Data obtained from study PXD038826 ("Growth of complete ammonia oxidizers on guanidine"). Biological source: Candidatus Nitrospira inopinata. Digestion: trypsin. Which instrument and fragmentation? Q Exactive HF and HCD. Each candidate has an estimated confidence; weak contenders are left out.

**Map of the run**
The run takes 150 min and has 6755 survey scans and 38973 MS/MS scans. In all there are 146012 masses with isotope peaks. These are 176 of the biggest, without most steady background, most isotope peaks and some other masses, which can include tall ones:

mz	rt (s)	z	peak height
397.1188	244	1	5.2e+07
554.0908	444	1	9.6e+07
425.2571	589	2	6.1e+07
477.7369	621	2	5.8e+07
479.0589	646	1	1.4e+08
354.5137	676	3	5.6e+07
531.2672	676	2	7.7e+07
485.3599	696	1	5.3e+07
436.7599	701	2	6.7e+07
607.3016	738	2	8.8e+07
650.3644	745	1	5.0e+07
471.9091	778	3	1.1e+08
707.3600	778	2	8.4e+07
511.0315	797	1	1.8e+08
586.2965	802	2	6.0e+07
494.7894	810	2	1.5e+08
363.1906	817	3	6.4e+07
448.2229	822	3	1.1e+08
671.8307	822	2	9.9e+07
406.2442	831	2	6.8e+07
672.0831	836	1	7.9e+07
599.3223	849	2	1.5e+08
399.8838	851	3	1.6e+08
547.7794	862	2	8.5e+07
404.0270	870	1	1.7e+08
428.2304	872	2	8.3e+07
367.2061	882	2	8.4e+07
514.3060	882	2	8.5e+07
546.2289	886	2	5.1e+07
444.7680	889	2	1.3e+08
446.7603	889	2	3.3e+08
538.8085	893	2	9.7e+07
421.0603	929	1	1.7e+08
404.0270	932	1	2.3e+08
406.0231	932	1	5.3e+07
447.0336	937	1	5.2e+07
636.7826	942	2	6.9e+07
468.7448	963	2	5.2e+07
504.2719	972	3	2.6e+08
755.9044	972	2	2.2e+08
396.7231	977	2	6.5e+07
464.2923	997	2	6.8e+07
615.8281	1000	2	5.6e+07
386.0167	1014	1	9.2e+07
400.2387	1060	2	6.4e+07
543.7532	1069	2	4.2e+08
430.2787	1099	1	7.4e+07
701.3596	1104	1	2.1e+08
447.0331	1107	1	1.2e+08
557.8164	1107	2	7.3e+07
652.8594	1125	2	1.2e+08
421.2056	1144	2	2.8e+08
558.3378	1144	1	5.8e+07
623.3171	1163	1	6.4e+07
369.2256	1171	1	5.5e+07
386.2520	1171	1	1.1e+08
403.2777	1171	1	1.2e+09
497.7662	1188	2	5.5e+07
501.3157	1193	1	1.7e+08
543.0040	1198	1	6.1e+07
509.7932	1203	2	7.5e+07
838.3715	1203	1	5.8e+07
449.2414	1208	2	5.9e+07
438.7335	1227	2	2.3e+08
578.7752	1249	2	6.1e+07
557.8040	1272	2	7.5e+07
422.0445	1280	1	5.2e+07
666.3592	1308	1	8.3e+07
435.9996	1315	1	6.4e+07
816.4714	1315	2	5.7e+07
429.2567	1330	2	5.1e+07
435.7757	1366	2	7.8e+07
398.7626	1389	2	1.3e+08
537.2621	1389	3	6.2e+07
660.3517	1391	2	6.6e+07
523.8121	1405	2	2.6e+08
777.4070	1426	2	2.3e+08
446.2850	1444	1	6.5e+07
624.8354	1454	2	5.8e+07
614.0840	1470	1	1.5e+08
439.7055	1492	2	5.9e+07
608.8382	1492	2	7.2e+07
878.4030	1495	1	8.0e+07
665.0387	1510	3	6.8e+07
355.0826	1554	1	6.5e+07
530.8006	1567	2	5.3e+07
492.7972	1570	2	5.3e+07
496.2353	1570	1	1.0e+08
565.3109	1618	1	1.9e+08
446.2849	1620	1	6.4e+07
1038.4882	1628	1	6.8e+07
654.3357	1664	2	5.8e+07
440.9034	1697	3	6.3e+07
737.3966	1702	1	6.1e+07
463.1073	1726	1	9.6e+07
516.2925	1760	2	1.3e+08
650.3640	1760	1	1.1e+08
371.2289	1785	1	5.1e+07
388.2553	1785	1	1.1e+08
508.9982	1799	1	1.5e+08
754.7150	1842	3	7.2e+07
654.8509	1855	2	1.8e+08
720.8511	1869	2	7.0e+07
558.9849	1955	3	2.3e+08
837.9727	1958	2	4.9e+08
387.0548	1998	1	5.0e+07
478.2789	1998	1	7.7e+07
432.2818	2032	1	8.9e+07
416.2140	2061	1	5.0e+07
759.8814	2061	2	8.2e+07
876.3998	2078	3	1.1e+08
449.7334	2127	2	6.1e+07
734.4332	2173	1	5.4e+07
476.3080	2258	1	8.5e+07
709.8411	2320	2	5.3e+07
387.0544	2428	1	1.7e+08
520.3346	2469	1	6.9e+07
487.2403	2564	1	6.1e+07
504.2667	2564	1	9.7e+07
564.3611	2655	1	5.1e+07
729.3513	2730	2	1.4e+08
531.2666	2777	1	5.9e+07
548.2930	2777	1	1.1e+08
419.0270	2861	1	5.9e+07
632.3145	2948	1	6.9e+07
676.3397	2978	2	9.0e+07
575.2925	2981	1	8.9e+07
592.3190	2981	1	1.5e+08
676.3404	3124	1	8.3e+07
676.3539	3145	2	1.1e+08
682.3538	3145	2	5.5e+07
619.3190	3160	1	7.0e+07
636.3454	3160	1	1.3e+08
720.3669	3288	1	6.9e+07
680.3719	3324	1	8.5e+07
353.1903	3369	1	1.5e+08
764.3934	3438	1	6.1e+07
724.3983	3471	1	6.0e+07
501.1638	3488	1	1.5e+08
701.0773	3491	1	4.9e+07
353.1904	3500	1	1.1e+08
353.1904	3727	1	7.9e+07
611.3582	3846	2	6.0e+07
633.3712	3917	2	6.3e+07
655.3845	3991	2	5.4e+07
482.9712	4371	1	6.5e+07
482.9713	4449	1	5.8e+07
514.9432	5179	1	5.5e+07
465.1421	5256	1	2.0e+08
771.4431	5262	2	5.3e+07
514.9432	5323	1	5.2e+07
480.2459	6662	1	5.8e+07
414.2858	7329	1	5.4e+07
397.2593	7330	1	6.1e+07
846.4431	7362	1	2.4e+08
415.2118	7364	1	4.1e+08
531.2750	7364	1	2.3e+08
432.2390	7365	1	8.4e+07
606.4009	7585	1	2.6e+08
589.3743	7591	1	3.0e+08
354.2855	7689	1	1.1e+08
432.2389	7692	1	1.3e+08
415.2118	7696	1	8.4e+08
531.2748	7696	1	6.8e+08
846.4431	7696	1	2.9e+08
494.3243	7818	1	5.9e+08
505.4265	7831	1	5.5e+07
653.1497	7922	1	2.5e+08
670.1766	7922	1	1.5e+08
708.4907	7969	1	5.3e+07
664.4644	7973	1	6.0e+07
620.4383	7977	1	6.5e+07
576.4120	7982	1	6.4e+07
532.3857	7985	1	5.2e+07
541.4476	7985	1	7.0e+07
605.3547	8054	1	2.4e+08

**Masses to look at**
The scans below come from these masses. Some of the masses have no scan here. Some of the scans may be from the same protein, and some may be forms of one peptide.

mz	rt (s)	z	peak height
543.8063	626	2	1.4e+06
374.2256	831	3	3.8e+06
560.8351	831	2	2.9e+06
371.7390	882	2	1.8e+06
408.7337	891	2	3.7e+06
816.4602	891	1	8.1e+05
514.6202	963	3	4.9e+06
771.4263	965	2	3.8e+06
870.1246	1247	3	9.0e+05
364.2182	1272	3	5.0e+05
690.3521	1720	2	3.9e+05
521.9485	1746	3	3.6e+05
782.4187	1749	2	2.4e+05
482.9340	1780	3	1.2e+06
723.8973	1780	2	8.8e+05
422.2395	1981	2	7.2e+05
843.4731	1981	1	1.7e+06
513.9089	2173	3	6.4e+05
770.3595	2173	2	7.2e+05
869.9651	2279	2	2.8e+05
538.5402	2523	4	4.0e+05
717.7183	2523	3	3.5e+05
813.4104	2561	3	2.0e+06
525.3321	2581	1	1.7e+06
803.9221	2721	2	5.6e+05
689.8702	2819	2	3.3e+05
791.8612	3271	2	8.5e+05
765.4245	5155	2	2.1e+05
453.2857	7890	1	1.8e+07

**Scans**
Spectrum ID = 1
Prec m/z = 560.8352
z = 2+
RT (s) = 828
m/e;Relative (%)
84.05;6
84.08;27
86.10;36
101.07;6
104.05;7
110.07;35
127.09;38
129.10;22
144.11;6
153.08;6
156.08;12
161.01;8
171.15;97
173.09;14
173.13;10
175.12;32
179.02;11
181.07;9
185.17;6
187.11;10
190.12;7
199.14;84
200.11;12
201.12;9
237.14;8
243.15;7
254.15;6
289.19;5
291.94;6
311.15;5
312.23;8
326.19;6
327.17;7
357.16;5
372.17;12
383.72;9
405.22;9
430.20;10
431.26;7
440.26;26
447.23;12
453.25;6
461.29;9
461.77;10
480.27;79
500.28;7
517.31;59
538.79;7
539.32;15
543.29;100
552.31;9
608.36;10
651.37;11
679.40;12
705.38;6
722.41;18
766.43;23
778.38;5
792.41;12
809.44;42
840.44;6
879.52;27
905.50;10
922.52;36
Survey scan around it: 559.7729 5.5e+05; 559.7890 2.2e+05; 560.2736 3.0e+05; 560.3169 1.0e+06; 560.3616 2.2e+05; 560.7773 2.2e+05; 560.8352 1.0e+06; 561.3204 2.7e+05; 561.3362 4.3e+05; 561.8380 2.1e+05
Fragment matches:
175.12	y1
480.27	y4
651.37	y5
326.19	y5²⁺
722.41	y6
809.44	y7
405.22	y7²⁺
922.52	y8
461.77	y8²⁺
199.14	b2
312.23	b3
705.38	y6-NH3
792.41	y7-NH3
905.50	y8-NH3
453.25	y8-NH3²⁺
171.15	a2
173.13	int LS-CO
201.12	int LS
243.15	int AK(+43.01)
86.10	Imm-L/I
110.07	Imm-H
Best hit: VVLSAK(+43.01)PAHR 90%
Protein: Phosphoribosylformylglycinamidine synthase subunit PurL (purL, A0A0S4KUH1, Candidatus Nitrospira)

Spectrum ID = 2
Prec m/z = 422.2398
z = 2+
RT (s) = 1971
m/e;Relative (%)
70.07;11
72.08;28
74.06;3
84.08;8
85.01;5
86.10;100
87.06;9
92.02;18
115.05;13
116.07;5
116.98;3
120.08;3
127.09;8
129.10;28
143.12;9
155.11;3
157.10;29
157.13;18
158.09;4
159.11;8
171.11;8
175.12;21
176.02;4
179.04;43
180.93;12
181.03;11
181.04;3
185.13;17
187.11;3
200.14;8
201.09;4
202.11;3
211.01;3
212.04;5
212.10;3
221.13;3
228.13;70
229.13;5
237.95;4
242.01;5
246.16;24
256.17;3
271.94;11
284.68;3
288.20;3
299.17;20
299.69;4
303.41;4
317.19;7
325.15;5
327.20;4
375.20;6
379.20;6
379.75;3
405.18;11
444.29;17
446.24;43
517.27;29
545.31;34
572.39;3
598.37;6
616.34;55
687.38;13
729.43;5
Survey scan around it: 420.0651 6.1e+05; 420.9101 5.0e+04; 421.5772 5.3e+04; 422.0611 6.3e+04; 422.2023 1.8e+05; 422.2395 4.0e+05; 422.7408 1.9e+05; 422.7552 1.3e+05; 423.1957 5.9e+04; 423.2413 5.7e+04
Fragment matches:
175.12	y1
246.16	y2
317.19	y3
446.24	y4
517.27	y5
616.34	y6
687.38	y7
157.10	b1
228.13	b2
327.20	b3
158.09	y1-NH3
229.13	y2-NH3
129.10	a1
200.14	a2
143.12	int AV-CO
171.11	int AV
201.09	int AE
72.08	Imm-V
86.10	Imm-L/I
Best hit: (+43.01)-LAVAEAAR 85%
Protein: Phosphoribosylformylglycinamidine synthase subunit PurL (purL, A0A0S4KUH1, Candidatus Nitrospira)

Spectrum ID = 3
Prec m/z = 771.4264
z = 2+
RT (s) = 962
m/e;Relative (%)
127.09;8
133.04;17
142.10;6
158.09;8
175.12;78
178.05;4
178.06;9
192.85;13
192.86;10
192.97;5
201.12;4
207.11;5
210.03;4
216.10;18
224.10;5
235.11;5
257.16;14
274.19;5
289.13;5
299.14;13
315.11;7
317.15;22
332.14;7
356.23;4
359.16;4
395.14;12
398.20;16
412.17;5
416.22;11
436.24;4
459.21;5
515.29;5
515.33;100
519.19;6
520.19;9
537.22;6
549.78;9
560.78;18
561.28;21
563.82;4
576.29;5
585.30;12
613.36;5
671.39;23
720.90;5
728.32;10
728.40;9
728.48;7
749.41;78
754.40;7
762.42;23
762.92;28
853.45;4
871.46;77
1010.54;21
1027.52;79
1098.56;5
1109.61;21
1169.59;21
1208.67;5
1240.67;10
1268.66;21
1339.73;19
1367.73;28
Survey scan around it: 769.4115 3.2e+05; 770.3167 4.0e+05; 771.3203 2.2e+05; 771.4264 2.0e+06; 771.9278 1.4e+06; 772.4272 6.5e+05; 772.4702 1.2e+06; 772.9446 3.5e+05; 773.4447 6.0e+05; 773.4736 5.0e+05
Fragment matches:
175.12	y1
274.19	y2
515.33	y5
871.46	y9
436.24	y9²⁺
563.82	y11²⁺
613.36	y12²⁺
720.90	y14²⁺
216.10	b2
317.15	b3
416.22	b4
515.29	b5
671.39	b6
1027.52	b10
1098.56	b11
549.78	b11²⁺
1169.59	b12
585.30	b12²⁺
1268.66	b13
1367.73	b14
158.09	y1-NH3
257.16	y2-NH3
356.23	y3-NH3
853.45	y9-H2O
1010.54	y10-NH3
1109.61	y11-NH3
1208.67	y12-NH3
299.14	b3-H2O
398.20	b4-H2O
576.29	b12-H2O²⁺
1240.67	a13
1339.73	a14
762.42	precursor-H2O²⁺
762.92	precursor-NH3²⁺
201.12	int TV
Best hit: TNTVVRPGSDAAVVR 99%
Protein: Phosphoribosylformylglycinamidine synthase subunit PurL (purL, A0A0S4KUH1, Candidatus Nitrospira)

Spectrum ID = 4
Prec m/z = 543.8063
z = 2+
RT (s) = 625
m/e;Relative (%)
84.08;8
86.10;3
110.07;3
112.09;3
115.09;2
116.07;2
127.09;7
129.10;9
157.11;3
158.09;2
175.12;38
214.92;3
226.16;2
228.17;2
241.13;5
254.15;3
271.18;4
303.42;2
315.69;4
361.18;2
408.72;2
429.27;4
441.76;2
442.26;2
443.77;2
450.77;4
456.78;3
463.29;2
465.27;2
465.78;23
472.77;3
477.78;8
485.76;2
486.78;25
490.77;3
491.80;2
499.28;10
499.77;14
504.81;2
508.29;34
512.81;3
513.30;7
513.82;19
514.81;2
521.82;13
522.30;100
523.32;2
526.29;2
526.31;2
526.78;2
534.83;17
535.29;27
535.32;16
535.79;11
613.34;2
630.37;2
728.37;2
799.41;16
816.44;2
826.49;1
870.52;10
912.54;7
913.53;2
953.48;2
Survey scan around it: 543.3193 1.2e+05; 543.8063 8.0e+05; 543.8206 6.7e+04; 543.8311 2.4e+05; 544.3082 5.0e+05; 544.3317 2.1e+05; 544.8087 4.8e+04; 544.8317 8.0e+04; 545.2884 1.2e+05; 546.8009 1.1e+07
Fragment matches: nothing assigned
Best hit: unassigned

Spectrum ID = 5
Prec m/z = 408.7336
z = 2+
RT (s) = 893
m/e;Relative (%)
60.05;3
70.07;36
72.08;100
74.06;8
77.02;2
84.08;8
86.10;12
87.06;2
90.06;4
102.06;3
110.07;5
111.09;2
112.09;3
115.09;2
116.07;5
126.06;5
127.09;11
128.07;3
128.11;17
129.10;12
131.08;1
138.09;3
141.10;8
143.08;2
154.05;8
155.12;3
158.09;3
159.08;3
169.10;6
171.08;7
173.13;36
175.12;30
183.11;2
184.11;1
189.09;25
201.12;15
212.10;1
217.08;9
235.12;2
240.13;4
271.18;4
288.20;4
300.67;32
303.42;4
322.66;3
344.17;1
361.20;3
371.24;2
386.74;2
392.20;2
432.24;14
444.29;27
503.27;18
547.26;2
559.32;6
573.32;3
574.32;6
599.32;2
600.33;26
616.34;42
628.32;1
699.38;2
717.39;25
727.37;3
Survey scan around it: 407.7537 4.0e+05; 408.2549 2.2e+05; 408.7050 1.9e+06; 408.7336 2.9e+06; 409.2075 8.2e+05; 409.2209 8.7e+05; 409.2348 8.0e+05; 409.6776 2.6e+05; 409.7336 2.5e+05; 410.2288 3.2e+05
Fragment matches:
175.12	y1
288.20	y2
444.29	y4
559.32	y5
616.34	y6
717.39	y7
201.12	b2
158.09	y1-NH3
271.18	y2-NH3
599.32	y6-NH3
699.38	y7-H2O
183.11	b2-H2O
240.13	b3-H2O
173.13	a2
131.08	int TG-CO
159.08	int TG
72.08	Imm-V
74.06	Imm-T
86.10	Imm-L/I
112.09	Imm-R-NH3
Best hit: VTGDGVLR 99%
Protein: Phosphoribosylformylglycinamidine synthase subunit PurL (purL, A0A0S4KUH1, Candidatus Nitrospira)

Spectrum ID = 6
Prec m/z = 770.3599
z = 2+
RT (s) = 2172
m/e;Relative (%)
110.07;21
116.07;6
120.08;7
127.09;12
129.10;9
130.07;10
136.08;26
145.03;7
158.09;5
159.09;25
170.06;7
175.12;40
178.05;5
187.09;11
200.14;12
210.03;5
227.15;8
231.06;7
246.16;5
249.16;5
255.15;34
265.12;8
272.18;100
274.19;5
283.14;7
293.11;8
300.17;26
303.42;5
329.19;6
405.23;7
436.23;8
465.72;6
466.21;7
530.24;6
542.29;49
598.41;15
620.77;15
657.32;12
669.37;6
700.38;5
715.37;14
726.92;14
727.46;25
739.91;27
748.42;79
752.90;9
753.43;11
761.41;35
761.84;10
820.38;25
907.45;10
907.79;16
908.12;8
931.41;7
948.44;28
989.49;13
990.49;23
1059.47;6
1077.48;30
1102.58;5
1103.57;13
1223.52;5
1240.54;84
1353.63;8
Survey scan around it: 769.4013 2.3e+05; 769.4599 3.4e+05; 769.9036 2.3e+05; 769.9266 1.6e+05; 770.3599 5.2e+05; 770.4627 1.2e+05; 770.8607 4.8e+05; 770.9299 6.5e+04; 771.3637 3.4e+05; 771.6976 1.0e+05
Fragment matches:
175.12	y1
274.19	y2
405.23	y3
542.29	y4
657.32	y5
820.38	y6
948.44	y7
1077.48	y8
1240.54	y9
620.77	y9²⁺
1353.63	y10
300.17	b2
158.09	y1-NH3
931.41	y7-NH3
465.72	y7-H2O²⁺
466.21	y7-NH3²⁺
1059.47	y8-H2O
530.24	y8-H2O²⁺
1223.52	y9-NH3
272.18	a2
761.84	precursor-NH3²⁺
265.12	int YE-CO
293.11	int YE
110.07	Imm-H
136.08	Imm-Y
159.09	Imm-W
Best hit: WIYEQYDHMVR 99%
Protein: Phosphoribosylformylglycinamidine synthase subunit PurL (purL, A0A0S4KUH1, Candidatus Nitrospira)

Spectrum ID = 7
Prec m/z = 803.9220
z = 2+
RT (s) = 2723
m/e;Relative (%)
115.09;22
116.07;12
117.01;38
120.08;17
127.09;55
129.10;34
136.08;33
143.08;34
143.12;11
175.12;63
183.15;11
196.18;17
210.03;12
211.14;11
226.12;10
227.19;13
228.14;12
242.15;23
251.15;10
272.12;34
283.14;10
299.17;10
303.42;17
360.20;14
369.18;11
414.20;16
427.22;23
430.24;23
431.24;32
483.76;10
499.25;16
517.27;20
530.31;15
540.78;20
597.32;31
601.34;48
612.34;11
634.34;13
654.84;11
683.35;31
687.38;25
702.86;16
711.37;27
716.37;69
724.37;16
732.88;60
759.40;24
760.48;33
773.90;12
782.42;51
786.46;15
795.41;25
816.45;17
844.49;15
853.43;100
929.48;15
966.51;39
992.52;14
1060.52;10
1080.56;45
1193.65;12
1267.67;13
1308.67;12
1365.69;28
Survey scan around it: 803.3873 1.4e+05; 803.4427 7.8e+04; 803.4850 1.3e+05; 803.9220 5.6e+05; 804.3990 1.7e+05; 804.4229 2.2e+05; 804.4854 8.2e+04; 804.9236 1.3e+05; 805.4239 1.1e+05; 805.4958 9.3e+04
Fragment matches:
175.12	y1
360.20	y4
431.24	y5
530.31	y6
601.34	y7
716.37	y8
853.43	y9
427.22	y9²⁺
966.51	y10
483.76	y10²⁺
1080.56	y11
540.78	y11²⁺
1193.65	y12
597.32	y12²⁺
1308.67	y13
654.84	y13²⁺
1365.69	y14
683.35	y14²⁺
732.88	y15²⁺
143.08	b1
242.15	b2
299.17	b3
414.20	b4
724.37	y15-NH3²⁺
115.09	a1
795.41	precursor-NH3²⁺
228.14	int LN
251.15	int LH
272.12	int VGD
Best hit: (+43.01)-VVGDLNLHDAVAGGAR 85%
Protein: Pentapeptide repeat-containing protein (NITINOP_3278, A0A0S4KYC0, Candidatus Nitrospira)

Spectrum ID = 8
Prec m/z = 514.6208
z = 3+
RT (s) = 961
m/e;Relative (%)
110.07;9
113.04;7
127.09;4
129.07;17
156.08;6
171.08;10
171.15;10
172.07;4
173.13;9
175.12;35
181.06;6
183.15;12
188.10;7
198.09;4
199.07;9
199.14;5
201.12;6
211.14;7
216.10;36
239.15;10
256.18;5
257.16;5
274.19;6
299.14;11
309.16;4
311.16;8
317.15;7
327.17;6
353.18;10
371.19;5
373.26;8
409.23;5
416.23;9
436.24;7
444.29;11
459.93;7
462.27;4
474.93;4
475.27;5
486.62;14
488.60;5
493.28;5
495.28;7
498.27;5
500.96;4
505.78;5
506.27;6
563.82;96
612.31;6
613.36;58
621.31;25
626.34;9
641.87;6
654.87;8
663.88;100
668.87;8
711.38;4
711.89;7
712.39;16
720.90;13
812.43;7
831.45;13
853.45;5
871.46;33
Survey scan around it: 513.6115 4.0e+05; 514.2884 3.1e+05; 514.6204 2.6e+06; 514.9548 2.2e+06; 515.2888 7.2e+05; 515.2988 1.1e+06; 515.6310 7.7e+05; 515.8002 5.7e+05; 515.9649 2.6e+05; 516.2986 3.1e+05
Same neutral mass as scan 3, in a different charge state and at about the same time. Recurring here: scan 3's b3, y1, y2, y9, y9²⁺, y11²⁺, y12²⁺ and y14²⁺.
Fragment matches:
175.12	y1
274.19	y2
373.26	y3
444.29	y4
871.46	y9
436.24	y9²⁺
563.82	y11²⁺
613.36	y12²⁺
663.88	y13²⁺
720.90	y14²⁺
216.10	b2
317.15	b3
256.18	y2-H2O
257.16	y2-NH3
853.45	y9-H2O
505.78	y10-NH3²⁺
654.87	y13-H2O²⁺
711.89	y14-H2O²⁺
712.39	y14-NH3²⁺
198.09	b2-H2O
199.07	b2-NH3
299.14	b3-H2O
188.10	a2
171.15	int VV-CO
173.13	int TV-CO
199.14	int VV
201.12	int TV
Best hit: TNTVVRPGSDAAVVR 99%
Protein: Phosphoribosylformylglycinamidine synthase subunit PurL (purL, A0A0S4KUH1, Candidatus Nitrospira)

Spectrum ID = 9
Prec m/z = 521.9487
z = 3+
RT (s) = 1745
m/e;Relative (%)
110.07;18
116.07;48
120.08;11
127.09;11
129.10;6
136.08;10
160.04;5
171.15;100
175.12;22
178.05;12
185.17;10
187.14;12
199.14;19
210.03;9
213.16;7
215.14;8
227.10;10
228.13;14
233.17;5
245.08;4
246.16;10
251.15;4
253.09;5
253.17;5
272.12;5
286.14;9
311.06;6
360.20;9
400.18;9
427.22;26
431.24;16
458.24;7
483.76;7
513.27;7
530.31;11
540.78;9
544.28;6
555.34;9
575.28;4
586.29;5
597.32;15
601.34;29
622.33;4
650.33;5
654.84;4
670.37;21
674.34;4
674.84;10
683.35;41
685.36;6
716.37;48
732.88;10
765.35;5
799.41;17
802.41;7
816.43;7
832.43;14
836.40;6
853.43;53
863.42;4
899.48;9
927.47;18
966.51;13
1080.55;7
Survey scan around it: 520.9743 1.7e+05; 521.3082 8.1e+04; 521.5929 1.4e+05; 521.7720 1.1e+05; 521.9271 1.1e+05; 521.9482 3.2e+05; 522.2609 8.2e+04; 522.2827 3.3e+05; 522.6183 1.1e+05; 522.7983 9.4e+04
Compared with scan 7, this peptide measures about 43.01 Da lighter. Shared peaks include that scan's y10, y10²⁺, y11, y11²⁺, y12²⁺, y13²⁺, y14²⁺ and y15²⁺. Moved by the same mass: scan 7's b2 to 199.14.
Fragment matches:
175.12	y1
246.16	y2
360.20	y4
431.24	y5
530.31	y6
601.34	y7
716.37	y8
853.43	y9
427.22	y9²⁺
966.51	y10
483.76	y10²⁺
1080.55	y11
540.78	y11²⁺
597.32	y12²⁺
654.84	y13²⁺
683.35	y14²⁺
732.88	y15²⁺
199.14	b2
836.40	y9-NH3
674.34	y14-H2O²⁺
674.84	y14-NH3²⁺
622.33	b13-H2O²⁺
171.15	a2
228.13	int LN
251.15	int LH
253.09	int HD
272.12	int VGD
286.14	int GDL
400.18	int GDLN
110.07	Imm-H
Best hit: VVGDLNLHDAVAGGAR 99%
Protein: Pentapeptide repeat-containing protein (NITINOP_3278, A0A0S4KYC0, Candidatus Nitrospira)

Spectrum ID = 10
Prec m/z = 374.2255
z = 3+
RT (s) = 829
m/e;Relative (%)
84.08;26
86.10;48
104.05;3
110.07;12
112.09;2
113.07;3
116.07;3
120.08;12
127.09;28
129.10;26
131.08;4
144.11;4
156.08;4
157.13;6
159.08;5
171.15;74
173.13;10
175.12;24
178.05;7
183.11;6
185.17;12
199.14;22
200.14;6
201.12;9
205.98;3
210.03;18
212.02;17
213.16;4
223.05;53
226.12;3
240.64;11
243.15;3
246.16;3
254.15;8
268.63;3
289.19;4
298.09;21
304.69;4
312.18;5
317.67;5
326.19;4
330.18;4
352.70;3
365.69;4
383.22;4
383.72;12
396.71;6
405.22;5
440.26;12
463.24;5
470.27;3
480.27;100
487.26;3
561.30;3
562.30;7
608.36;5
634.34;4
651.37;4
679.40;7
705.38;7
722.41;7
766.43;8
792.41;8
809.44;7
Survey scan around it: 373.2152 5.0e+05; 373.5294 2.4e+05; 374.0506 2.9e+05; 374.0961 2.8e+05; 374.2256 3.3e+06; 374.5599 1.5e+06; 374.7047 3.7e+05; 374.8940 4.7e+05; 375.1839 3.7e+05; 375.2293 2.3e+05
Same neutral mass as scan 1, in a different charge state and at about the same time. The peaks in common include scan 1's b2, y1, y4, y5, y5²⁺, y6, y7 and y7²⁺.
Fragment matches:
175.12	y1
312.18	y2
383.22	y3
480.27	y4
240.64	y4²⁺
651.37	y5
326.19	y5²⁺
722.41	y6
809.44	y7
405.22	y7²⁺
199.14	b2
463.24	y4-NH3
634.34	y5-NH3
317.67	y5-NH3²⁺
705.38	y6-NH3
792.41	y7-NH3
396.71	y7-NH3²⁺
171.15	a2
131.08	int SA-CO
159.08	int SA
173.13	int LS-CO
183.11	int LS-H2O
185.17	int VL-CO
201.12	int LS
213.16	int VL
243.15	int AK(+43.01)
330.18	int SAK(+43.01)
86.10	Imm-L/I
110.07	Imm-H
112.09	Imm-R-NH3
Best hit: VVLSAK(+43.01)PAHR 85%
Protein: Phosphoribosylformylglycinamidine synthase subunit PurL (purL, A0A0S4KUH1, Candidatus Nitrospira)

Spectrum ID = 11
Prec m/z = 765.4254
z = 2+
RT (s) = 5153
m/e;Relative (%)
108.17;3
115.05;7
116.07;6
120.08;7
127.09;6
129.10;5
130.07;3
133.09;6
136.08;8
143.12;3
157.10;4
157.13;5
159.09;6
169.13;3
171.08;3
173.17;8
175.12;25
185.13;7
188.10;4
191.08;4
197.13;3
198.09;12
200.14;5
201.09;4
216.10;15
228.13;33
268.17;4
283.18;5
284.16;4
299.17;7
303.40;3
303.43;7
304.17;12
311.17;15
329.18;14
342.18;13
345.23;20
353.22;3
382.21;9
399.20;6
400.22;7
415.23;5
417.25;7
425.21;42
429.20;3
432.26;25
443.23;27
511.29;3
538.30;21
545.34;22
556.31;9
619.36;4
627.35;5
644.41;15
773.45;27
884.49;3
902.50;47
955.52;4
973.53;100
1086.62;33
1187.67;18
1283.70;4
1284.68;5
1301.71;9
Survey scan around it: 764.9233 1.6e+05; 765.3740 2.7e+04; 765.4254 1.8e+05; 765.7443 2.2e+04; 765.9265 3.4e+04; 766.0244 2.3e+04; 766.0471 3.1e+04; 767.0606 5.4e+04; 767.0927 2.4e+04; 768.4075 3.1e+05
Fragment matches: nothing assigned
Best hit: no reliable match

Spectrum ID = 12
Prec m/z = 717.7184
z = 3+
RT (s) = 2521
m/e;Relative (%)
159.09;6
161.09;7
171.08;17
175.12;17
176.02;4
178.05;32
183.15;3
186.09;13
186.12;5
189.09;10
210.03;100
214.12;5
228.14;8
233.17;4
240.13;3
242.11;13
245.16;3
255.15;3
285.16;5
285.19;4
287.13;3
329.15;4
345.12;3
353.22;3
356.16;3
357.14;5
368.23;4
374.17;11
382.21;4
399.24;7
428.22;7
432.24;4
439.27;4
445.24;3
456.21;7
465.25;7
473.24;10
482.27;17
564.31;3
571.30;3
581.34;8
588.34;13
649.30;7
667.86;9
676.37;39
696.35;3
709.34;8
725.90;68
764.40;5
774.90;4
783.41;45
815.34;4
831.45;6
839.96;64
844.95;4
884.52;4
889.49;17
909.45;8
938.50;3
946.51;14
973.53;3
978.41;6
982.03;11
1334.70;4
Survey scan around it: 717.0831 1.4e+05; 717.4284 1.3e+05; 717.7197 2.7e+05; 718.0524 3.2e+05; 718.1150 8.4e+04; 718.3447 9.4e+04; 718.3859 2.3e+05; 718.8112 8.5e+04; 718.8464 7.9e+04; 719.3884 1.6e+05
Fragment matches:
175.12	y1
432.24	y3
588.34	y4
676.37	y11²⁺
725.90	y12²⁺
783.41	y13²⁺
839.96	y14²⁺
889.49	y15²⁺
946.51	y16²⁺
982.03	y17²⁺
189.09	b2
374.17	b4
473.24	b5
1334.70	y11-NH3
667.86	y11-NH3²⁺
774.90	y13-NH3²⁺
831.45	y14-NH3²⁺
973.53	y17-NH3²⁺
171.08	b2-H2O
242.11	b3-H2O
356.16	b4-H2O
357.14	b4-NH3
456.21	b5-NH3
161.09	a2
445.24	a5
186.09	int AN
186.12	int NV-CO
214.12	int NV
285.16	int ANV
287.13	int TAN
159.09	Imm-W
Best hit: STANVIDVPLSTLHDRWAR 99%
Protein: Phosphoribosylformylglycinamidine synthase subunit PurL (purL, A0A0S4KUH1, Candidatus Nitrospira)

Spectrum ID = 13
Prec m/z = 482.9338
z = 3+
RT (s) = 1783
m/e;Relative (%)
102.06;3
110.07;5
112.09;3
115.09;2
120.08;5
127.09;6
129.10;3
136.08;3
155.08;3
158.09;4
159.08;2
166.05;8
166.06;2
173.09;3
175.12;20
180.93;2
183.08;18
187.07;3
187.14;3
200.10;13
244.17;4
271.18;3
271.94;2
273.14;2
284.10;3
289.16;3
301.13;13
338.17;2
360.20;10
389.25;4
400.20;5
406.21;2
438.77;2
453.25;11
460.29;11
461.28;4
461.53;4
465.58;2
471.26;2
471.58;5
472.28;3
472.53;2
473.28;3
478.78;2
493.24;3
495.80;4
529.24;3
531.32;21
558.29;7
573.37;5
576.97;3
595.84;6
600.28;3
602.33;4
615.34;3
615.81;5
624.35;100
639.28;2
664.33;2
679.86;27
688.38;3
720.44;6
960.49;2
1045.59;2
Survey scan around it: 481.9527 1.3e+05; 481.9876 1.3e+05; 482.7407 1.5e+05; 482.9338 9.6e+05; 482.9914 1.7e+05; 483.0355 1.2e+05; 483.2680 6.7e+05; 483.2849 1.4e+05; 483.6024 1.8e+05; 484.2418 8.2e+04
Fragment matches:
175.12	y1
389.25	y3
460.29	y4
573.37	y5
720.44	y6
438.77	y7²⁺
495.80	y8²⁺
531.32	y9²⁺
595.84	y10²⁺
624.35	y11²⁺
688.38	y12²⁺
200.10	b2
158.09	y1-NH3
271.18	y2-NH3
615.34	y11-H2O²⁺
679.86	y12-NH3²⁺
183.08	b2-NH3
155.08	int AT-H2O
159.08	int GE-CO
173.09	int AT
187.07	int GE
102.06	Imm-E
112.09	Imm-R-NH3
120.08	Imm-F
Best hit: AQGEANRFLATLR 99%
Protein: Protein HflK (hflK, A0A0S4KTJ6, Candidatus Nitrospira)

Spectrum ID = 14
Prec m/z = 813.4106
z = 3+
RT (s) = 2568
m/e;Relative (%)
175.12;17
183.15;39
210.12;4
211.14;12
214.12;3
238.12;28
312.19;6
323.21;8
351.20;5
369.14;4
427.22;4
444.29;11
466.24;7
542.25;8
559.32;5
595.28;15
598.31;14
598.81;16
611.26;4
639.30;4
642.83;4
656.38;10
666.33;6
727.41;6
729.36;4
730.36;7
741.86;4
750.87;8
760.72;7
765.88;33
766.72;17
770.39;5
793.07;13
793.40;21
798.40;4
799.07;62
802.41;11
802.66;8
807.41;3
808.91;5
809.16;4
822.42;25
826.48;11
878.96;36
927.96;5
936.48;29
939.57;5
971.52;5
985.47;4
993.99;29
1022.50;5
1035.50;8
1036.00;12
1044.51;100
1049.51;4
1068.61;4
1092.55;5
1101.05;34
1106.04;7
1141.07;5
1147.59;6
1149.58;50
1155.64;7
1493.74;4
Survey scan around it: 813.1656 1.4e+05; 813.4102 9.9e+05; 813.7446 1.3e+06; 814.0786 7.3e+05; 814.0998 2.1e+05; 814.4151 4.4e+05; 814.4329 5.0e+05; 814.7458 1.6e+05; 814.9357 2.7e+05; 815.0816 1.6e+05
Fragment matches:
175.12	y1
466.24	y3
595.28	y4
666.33	y10²⁺
730.36	y11²⁺
765.88	y12²⁺
822.42	y13²⁺
878.96	y14²⁺
936.48	y15²⁺
993.99	y16²⁺
1044.51	y17²⁺
1101.05	y18²⁺
1149.58	y19²⁺
766.72	y19³⁺
238.12	b2
351.20	b3
927.96	y15-NH3²⁺
985.47	y16-NH3²⁺
1035.50	y17-H2O²⁺
1036.00	y17-NH3²⁺
1092.55	y18-NH3²⁺
1141.07	y19-NH3²⁺
210.12	a2
323.21	a3
807.41	precursor-H2O³⁺
183.15	int PI-CO
211.14	int PI
312.19	int PIT
427.22	int PITD
542.25	int PITDD
Best hit: (+43.01)-PPITDDLIAQHNLTRDEYQR 70%
Protein: Phosphoribosylformylglycinamidine synthase subunit PurL (purL, A0A0S4KUH1, Candidatus Nitrospira), if the peptide is right

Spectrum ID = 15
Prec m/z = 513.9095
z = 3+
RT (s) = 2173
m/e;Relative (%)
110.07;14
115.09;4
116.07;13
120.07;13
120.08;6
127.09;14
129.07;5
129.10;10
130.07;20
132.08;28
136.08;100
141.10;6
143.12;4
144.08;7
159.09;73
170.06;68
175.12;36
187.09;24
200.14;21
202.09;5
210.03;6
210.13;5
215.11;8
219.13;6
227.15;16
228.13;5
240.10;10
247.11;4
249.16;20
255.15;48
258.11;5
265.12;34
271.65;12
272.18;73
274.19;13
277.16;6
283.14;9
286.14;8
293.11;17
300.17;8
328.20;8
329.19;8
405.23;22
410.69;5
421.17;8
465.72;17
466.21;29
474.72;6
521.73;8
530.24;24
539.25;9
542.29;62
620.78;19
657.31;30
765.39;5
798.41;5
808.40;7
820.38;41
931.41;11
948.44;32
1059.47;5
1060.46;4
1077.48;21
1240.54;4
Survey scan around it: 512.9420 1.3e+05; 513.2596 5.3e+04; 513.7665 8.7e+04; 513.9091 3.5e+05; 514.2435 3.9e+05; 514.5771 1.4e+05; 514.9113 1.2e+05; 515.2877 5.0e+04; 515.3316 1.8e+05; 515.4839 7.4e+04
Same neutral mass as scan 6, at another charge and at about the same time. The peaks in common include scan 6's y3, y4, y5, y6, y7, y8, y9 and y9²⁺.
Fragment matches:
175.12	y1
274.19	y2
405.23	y3
542.29	y4
271.65	y4²⁺
657.31	y5
820.38	y6
410.69	y6²⁺
948.44	y7
474.72	y7²⁺
1077.48	y8
539.25	y8²⁺
1240.54	y9
620.78	y9²⁺
300.17	b2
931.41	y7-NH3
465.72	y7-H2O²⁺
466.21	y7-NH3²⁺
1059.47	y8-H2O
1060.46	y8-NH3
530.24	y8-H2O²⁺
272.18	a2
240.10	int EQ-H2O
249.16	int IY-CO
258.11	int EQ
265.12	int YE-CO
277.16	int IY
293.11	int YE
421.17	int YEQ
110.07	Imm-H
136.08	Imm-Y
159.09	Imm-W
Best hit: WIYEQYDHMVR 99%
Protein: Phosphoribosylformylglycinamidine synthase subunit PurL (purL, A0A0S4KUH1, Candidatus Nitrospira)

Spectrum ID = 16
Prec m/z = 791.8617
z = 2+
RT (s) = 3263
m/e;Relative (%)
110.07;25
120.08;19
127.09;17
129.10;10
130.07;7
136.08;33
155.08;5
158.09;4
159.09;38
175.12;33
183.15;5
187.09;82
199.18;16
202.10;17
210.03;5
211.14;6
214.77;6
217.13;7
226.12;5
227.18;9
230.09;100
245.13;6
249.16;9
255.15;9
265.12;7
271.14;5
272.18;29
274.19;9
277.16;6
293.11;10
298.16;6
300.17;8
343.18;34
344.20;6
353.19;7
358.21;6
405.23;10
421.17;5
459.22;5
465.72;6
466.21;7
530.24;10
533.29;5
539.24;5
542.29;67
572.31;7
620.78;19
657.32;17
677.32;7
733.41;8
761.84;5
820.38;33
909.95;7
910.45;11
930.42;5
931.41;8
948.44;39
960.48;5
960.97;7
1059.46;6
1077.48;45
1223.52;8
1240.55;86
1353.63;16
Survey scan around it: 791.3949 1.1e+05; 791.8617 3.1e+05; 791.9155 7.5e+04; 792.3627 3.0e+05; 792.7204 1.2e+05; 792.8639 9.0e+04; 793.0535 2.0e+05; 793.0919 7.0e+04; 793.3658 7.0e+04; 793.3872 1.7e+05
Against scan 15, the neutral mass is about 43.00 Da heavier. The peaks in common include scan 15's y4, y5, y6, y7, y8, y8²⁺, y9 and y9²⁺. Shifted by that mass: scan 15's b2 to 343.18.
Fragment matches:
175.12	y1
274.19	y2
405.23	y3
542.29	y4
657.32	y5
820.38	y6
948.44	y7
1077.48	y8
539.24	y8²⁺
1240.55	y9
620.78	y9²⁺
1353.63	y10
677.32	y10²⁺
230.09	b1
343.18	b2
158.09	y1-NH3
930.42	y7-H2O
931.41	y7-NH3
465.72	y7-H2O²⁺
466.21	y7-NH3²⁺
530.24	y8-H2O²⁺
1223.52	y9-NH3
202.10	a1
249.16	int IY-CO
265.12	int YE-CO
277.16	int IY
293.11	int YE
421.17	int YEQ
110.07	Imm-H
136.08	Imm-Y
159.09	Imm-W
Best hit: (+43.01)-WIYEQYDHMVR 85%
Protein: Phosphoribosylformylglycinamidine synthase subunit PurL (purL, A0A0S4KUH1, Candidatus Nitrospira)

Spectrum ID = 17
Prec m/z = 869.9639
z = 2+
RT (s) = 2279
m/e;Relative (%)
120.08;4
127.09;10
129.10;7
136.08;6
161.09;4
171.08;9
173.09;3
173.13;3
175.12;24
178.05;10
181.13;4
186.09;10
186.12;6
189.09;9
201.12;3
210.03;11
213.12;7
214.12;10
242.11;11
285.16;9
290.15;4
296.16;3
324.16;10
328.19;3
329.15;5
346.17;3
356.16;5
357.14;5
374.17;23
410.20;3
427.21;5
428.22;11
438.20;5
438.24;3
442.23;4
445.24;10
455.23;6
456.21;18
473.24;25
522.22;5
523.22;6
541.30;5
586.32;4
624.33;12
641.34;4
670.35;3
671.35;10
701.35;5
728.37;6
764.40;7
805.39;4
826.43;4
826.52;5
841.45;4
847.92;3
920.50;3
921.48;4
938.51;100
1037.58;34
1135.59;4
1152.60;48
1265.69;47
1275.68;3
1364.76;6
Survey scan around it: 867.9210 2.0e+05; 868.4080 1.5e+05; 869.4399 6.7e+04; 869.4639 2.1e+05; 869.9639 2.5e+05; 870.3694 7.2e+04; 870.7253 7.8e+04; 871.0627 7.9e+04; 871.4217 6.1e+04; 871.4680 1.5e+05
Fragment matches:
175.12	y1
290.15	y2
427.21	y3
641.34	y5
728.37	y6
841.45	y7
938.51	y8
1037.58	y9
1152.60	y10
1265.69	y11
1364.76	y12
189.09	b2
374.17	b4
473.24	b5
586.32	b6
701.35	b7
920.50	y8-H2O
921.48	y8-NH3
1135.59	y10-NH3
171.08	b2-H2O
242.11	b3-H2O
356.16	b4-H2O
357.14	b4-NH3
455.23	b5-H2O
456.21	b5-NH3
161.09	a2
346.17	a4
445.24	a5
173.09	int TA
173.13	int LS-CO
186.09	int AN
186.12	int NV-CO
201.12	int LS
214.12	int NV
285.16	int ANV
328.19	int VID
442.23	int NVID
Best hit: STANVIDVPLSTLHDR with an M+1 precursor 99%
Protein: Phosphoribosylformylglycinamidine synthase subunit PurL (purL, A0A0S4KUH1, Candidatus Nitrospira)

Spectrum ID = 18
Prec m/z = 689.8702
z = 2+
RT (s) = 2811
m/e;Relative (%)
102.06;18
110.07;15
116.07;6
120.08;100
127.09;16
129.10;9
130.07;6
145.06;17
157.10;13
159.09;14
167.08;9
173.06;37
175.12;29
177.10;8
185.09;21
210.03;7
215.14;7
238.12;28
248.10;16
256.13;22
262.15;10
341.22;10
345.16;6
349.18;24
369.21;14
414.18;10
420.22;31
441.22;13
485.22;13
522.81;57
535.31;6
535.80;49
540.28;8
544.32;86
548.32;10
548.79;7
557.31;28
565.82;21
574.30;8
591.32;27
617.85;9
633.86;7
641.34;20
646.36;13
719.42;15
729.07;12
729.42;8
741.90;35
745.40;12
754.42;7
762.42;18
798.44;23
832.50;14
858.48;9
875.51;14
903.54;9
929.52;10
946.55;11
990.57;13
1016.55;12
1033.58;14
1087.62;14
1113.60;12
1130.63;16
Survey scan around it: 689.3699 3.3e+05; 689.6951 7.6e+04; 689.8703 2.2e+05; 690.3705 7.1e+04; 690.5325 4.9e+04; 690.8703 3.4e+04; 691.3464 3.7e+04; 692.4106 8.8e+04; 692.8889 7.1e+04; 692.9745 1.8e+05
Fragment matches: nothing assigned
Best hit: unknown

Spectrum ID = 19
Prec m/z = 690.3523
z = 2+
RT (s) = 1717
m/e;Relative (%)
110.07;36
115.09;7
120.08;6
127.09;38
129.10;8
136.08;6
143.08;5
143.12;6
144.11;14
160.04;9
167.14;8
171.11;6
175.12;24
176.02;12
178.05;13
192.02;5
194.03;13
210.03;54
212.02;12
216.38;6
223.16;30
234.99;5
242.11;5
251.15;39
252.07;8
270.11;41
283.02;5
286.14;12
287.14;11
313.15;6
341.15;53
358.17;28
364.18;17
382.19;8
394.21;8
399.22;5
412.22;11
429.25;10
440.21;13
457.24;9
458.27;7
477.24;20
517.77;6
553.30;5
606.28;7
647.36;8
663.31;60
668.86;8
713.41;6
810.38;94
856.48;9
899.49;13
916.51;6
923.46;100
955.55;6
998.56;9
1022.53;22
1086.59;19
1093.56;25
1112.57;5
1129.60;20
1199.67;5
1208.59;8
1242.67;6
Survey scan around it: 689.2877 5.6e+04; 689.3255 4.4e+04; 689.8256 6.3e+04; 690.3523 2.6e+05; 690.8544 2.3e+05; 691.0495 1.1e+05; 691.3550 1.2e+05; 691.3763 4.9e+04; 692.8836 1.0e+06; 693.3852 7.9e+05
Fragment matches:
175.12	y1
477.24	y4
606.28	y5
663.31	y6
810.38	y7
923.46	y8
1022.53	y9
1093.56	y10
1208.59	y11
287.14	b2
358.17	b3
457.24	b4
270.11	b2-NH3
341.15	b3-NH3
440.21	b4-NH3
553.30	b5-NH3
144.11	a1
429.25	a4
143.12	int AV-CO
171.11	int AV
286.14	int DAV
399.22	int DAVL
120.08	Imm-F
Best hit: K(+43.01)DAVLFGESQSR 60% or (+43.01)-KDAVLFGESQSR 30%
The site of the modification is ambiguous.
Protein: Phosphoribosylformylglycinamidine synthase subunit PurL (purL, A0A0S4KUH1, Candidatus Nitrospira)

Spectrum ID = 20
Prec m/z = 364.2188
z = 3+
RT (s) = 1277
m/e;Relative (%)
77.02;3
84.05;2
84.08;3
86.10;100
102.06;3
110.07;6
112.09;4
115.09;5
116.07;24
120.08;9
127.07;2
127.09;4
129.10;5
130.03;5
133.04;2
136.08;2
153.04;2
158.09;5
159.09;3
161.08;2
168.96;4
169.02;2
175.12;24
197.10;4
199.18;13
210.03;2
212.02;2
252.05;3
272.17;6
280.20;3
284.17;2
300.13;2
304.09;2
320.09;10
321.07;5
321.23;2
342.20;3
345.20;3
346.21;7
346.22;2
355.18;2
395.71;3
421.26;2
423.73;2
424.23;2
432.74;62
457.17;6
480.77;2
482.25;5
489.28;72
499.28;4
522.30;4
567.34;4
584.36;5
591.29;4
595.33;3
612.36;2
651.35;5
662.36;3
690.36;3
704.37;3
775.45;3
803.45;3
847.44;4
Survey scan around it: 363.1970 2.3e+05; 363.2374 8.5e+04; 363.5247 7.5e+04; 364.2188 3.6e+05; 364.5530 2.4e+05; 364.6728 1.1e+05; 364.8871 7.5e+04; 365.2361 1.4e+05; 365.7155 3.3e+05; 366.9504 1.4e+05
Fragment matches:
175.12	y1
421.26	y3
522.30	y4
651.35	y5
432.74	y7²⁺
489.28	y8²⁺
158.09	y1-NH3
395.71	y6-NH3²⁺
847.44	y7-NH3
423.73	y7-H2O²⁺
424.23	y7-NH3²⁺
480.77	y8-NH3²⁺
199.18	a2
84.05	Imm-E-H2O
86.10	Imm-L/I
102.06	Imm-E
112.09	Imm-R-NH3
120.08	Imm-F
Best hit: LLGRETFVR 98%
Protein: Pentapeptide repeat-containing protein (NITINOP_3278, A0A0S4KYC0, Candidatus Nitrospira)

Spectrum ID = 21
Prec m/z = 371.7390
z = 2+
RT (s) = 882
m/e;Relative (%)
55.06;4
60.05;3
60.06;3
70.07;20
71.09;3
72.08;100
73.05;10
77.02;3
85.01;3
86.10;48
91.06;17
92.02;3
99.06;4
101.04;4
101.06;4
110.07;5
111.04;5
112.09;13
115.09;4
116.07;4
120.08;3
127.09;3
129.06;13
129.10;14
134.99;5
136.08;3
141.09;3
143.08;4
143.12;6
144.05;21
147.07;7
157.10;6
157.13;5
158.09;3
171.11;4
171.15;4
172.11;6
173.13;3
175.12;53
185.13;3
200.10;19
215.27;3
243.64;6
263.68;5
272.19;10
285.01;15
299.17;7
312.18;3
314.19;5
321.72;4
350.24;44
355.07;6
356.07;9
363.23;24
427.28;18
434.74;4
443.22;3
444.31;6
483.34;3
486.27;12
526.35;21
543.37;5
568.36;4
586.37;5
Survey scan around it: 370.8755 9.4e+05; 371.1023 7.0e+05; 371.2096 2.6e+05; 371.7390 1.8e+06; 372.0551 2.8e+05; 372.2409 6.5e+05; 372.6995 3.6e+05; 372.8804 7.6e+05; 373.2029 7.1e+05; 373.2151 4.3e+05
Fragment matches:
175.12	y1
444.31	y3
157.10	b2
299.17	b4
568.36	b6
158.09	y1-NH3
314.19	y2-NH3
427.28	y3-NH3
129.10	a2
363.23	precursor-NH3²⁺
115.09	int AA-CO
143.08	int AA
143.12	int VA-CO
157.13	int AL-CO
171.11	int VA
185.13	int AL
72.08	Imm-V
86.10	Imm-L/I
112.09	Imm-R-NH3
Best hit: GVAALRR 45%
Protein: Riboflavin biosynthesis protein RibD (ribD, A0A0S4KRQ7, Candidatus Nitrospira), if the peptide is right

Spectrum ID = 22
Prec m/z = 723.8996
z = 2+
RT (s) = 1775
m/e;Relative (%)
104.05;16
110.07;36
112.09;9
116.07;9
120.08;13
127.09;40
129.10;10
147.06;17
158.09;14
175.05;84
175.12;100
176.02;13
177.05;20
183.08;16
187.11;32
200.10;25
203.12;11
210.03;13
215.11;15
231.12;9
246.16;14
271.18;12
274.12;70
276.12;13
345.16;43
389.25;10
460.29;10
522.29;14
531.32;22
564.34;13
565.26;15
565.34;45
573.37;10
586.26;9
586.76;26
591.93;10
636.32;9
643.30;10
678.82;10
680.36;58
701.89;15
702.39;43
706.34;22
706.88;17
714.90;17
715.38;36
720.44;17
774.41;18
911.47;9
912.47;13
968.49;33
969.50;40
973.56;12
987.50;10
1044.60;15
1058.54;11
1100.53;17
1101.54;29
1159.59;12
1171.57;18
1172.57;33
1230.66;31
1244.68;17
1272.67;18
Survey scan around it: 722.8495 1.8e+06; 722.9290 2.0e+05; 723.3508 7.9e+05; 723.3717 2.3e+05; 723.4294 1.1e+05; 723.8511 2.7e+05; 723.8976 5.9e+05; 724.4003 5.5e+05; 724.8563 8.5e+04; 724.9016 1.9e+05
The same neutral mass as scan 13, in a different charge state and at about the same time. The peaks in common include scan 13's b2, y1, y3, y4, y5, y6 and y9²⁺.
Fragment matches:
175.12	y1
389.25	y3
460.29	y4
573.37	y5
720.44	y6
531.32	y9²⁺
200.10	b2
987.50	b9
1058.54	b10
1159.59	b11
1272.67	b12
158.09	y1-NH3
271.18	y2-NH3
973.56	y8-NH3
1044.60	y9-NH3
1230.66	y11-NH3
183.08	b2-NH3
969.50	b9-H2O
1244.68	a12
714.90	precursor-H2O²⁺
715.38	precursor-NH3²⁺
112.09	Imm-R-NH3
120.08	Imm-F
Best hit: AQGEANRFLATLR 99%
Protein: Protein HflK (hflK, A0A0S4KTJ6, Candidatus Nitrospira)

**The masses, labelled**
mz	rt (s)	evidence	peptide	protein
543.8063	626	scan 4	unassigned	-
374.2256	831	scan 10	VVLSAK(+43.01)PAHR	purL
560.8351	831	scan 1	VVLSAK(+43.01)PAHR	purL
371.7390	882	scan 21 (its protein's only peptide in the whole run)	GVAALRR (only a guess)	ribD, if the peptide is right (rests on one peptide)
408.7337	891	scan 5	VTGDGVLR	purL
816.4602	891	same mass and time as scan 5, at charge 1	VTGDGVLR	purL
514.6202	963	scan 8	TNTVVRPGSDAAVVR	purL
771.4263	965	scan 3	TNTVVRPGSDAAVVR	purL
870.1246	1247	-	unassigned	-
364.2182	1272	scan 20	LLGRETFVR	Pentapeptide repeat-containing protein (A0A0S4KYC0)
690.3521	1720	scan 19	K(+43.01)DAVLFGESQSR (site uncertain)	purL
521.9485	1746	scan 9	VVGDLNLHDAVAGGAR	Pentapeptide repeat-containing protein (A0A0S4KYC0)
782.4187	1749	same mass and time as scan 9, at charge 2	VVGDLNLHDAVAGGAR	Pentapeptide repeat-containing protein (A0A0S4KYC0)
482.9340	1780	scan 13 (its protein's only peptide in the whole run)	AQGEANRFLATLR	hflK (rests on one peptide)
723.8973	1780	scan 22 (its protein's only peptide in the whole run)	AQGEANRFLATLR	hflK (rests on one peptide)
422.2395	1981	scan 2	(+43.01)-LAVAEAAR	purL
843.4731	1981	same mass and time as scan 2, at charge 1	(+43.01)-LAVAEAAR	purL
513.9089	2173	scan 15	WIYEQYDHMVR	purL
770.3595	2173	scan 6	WIYEQYDHMVR	purL
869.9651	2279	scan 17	STANVIDVPLSTLHDR with an M+1 precursor	purL
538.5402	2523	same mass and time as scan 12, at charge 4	STANVIDVPLSTLHDRWAR	purL
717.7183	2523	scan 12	STANVIDVPLSTLHDRWAR	purL
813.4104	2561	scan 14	(+43.01)-PPITDDLIAQHNLTRDEYQR (uncertain)	purL, if the peptide is right
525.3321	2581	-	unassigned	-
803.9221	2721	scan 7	(+43.01)-VVGDLNLHDAVAGGAR	Pentapeptide repeat-containing protein (A0A0S4KYC0)
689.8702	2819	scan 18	unassigned	-
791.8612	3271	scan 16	(+43.01)-WIYEQYDHMVR	purL
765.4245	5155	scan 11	unassigned	-
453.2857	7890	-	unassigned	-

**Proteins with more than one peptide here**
- Scans 1, 2, 3, 5, 6, 8, 10, 12, 15, 16, 17 and 19: 8 peptides of Phosphoribosylformylglycinamidine synthase subunit PurL (purL, A0A0S4KUH1, Candidatus Nitrospira). These scans cover residues 342-349, 417-442, 471-478, 663-684 and 718-736 of its 745 residues. Scan 14 may belong here too.
- Scans 7, 9 and 20: 2 peptides of Pentapeptide repeat-containing protein (NITINOP_3278, A0A0S4KYC0, Candidatus Nitrospira). These scans cover residues 25-40 and 256-264 of its 605 residues.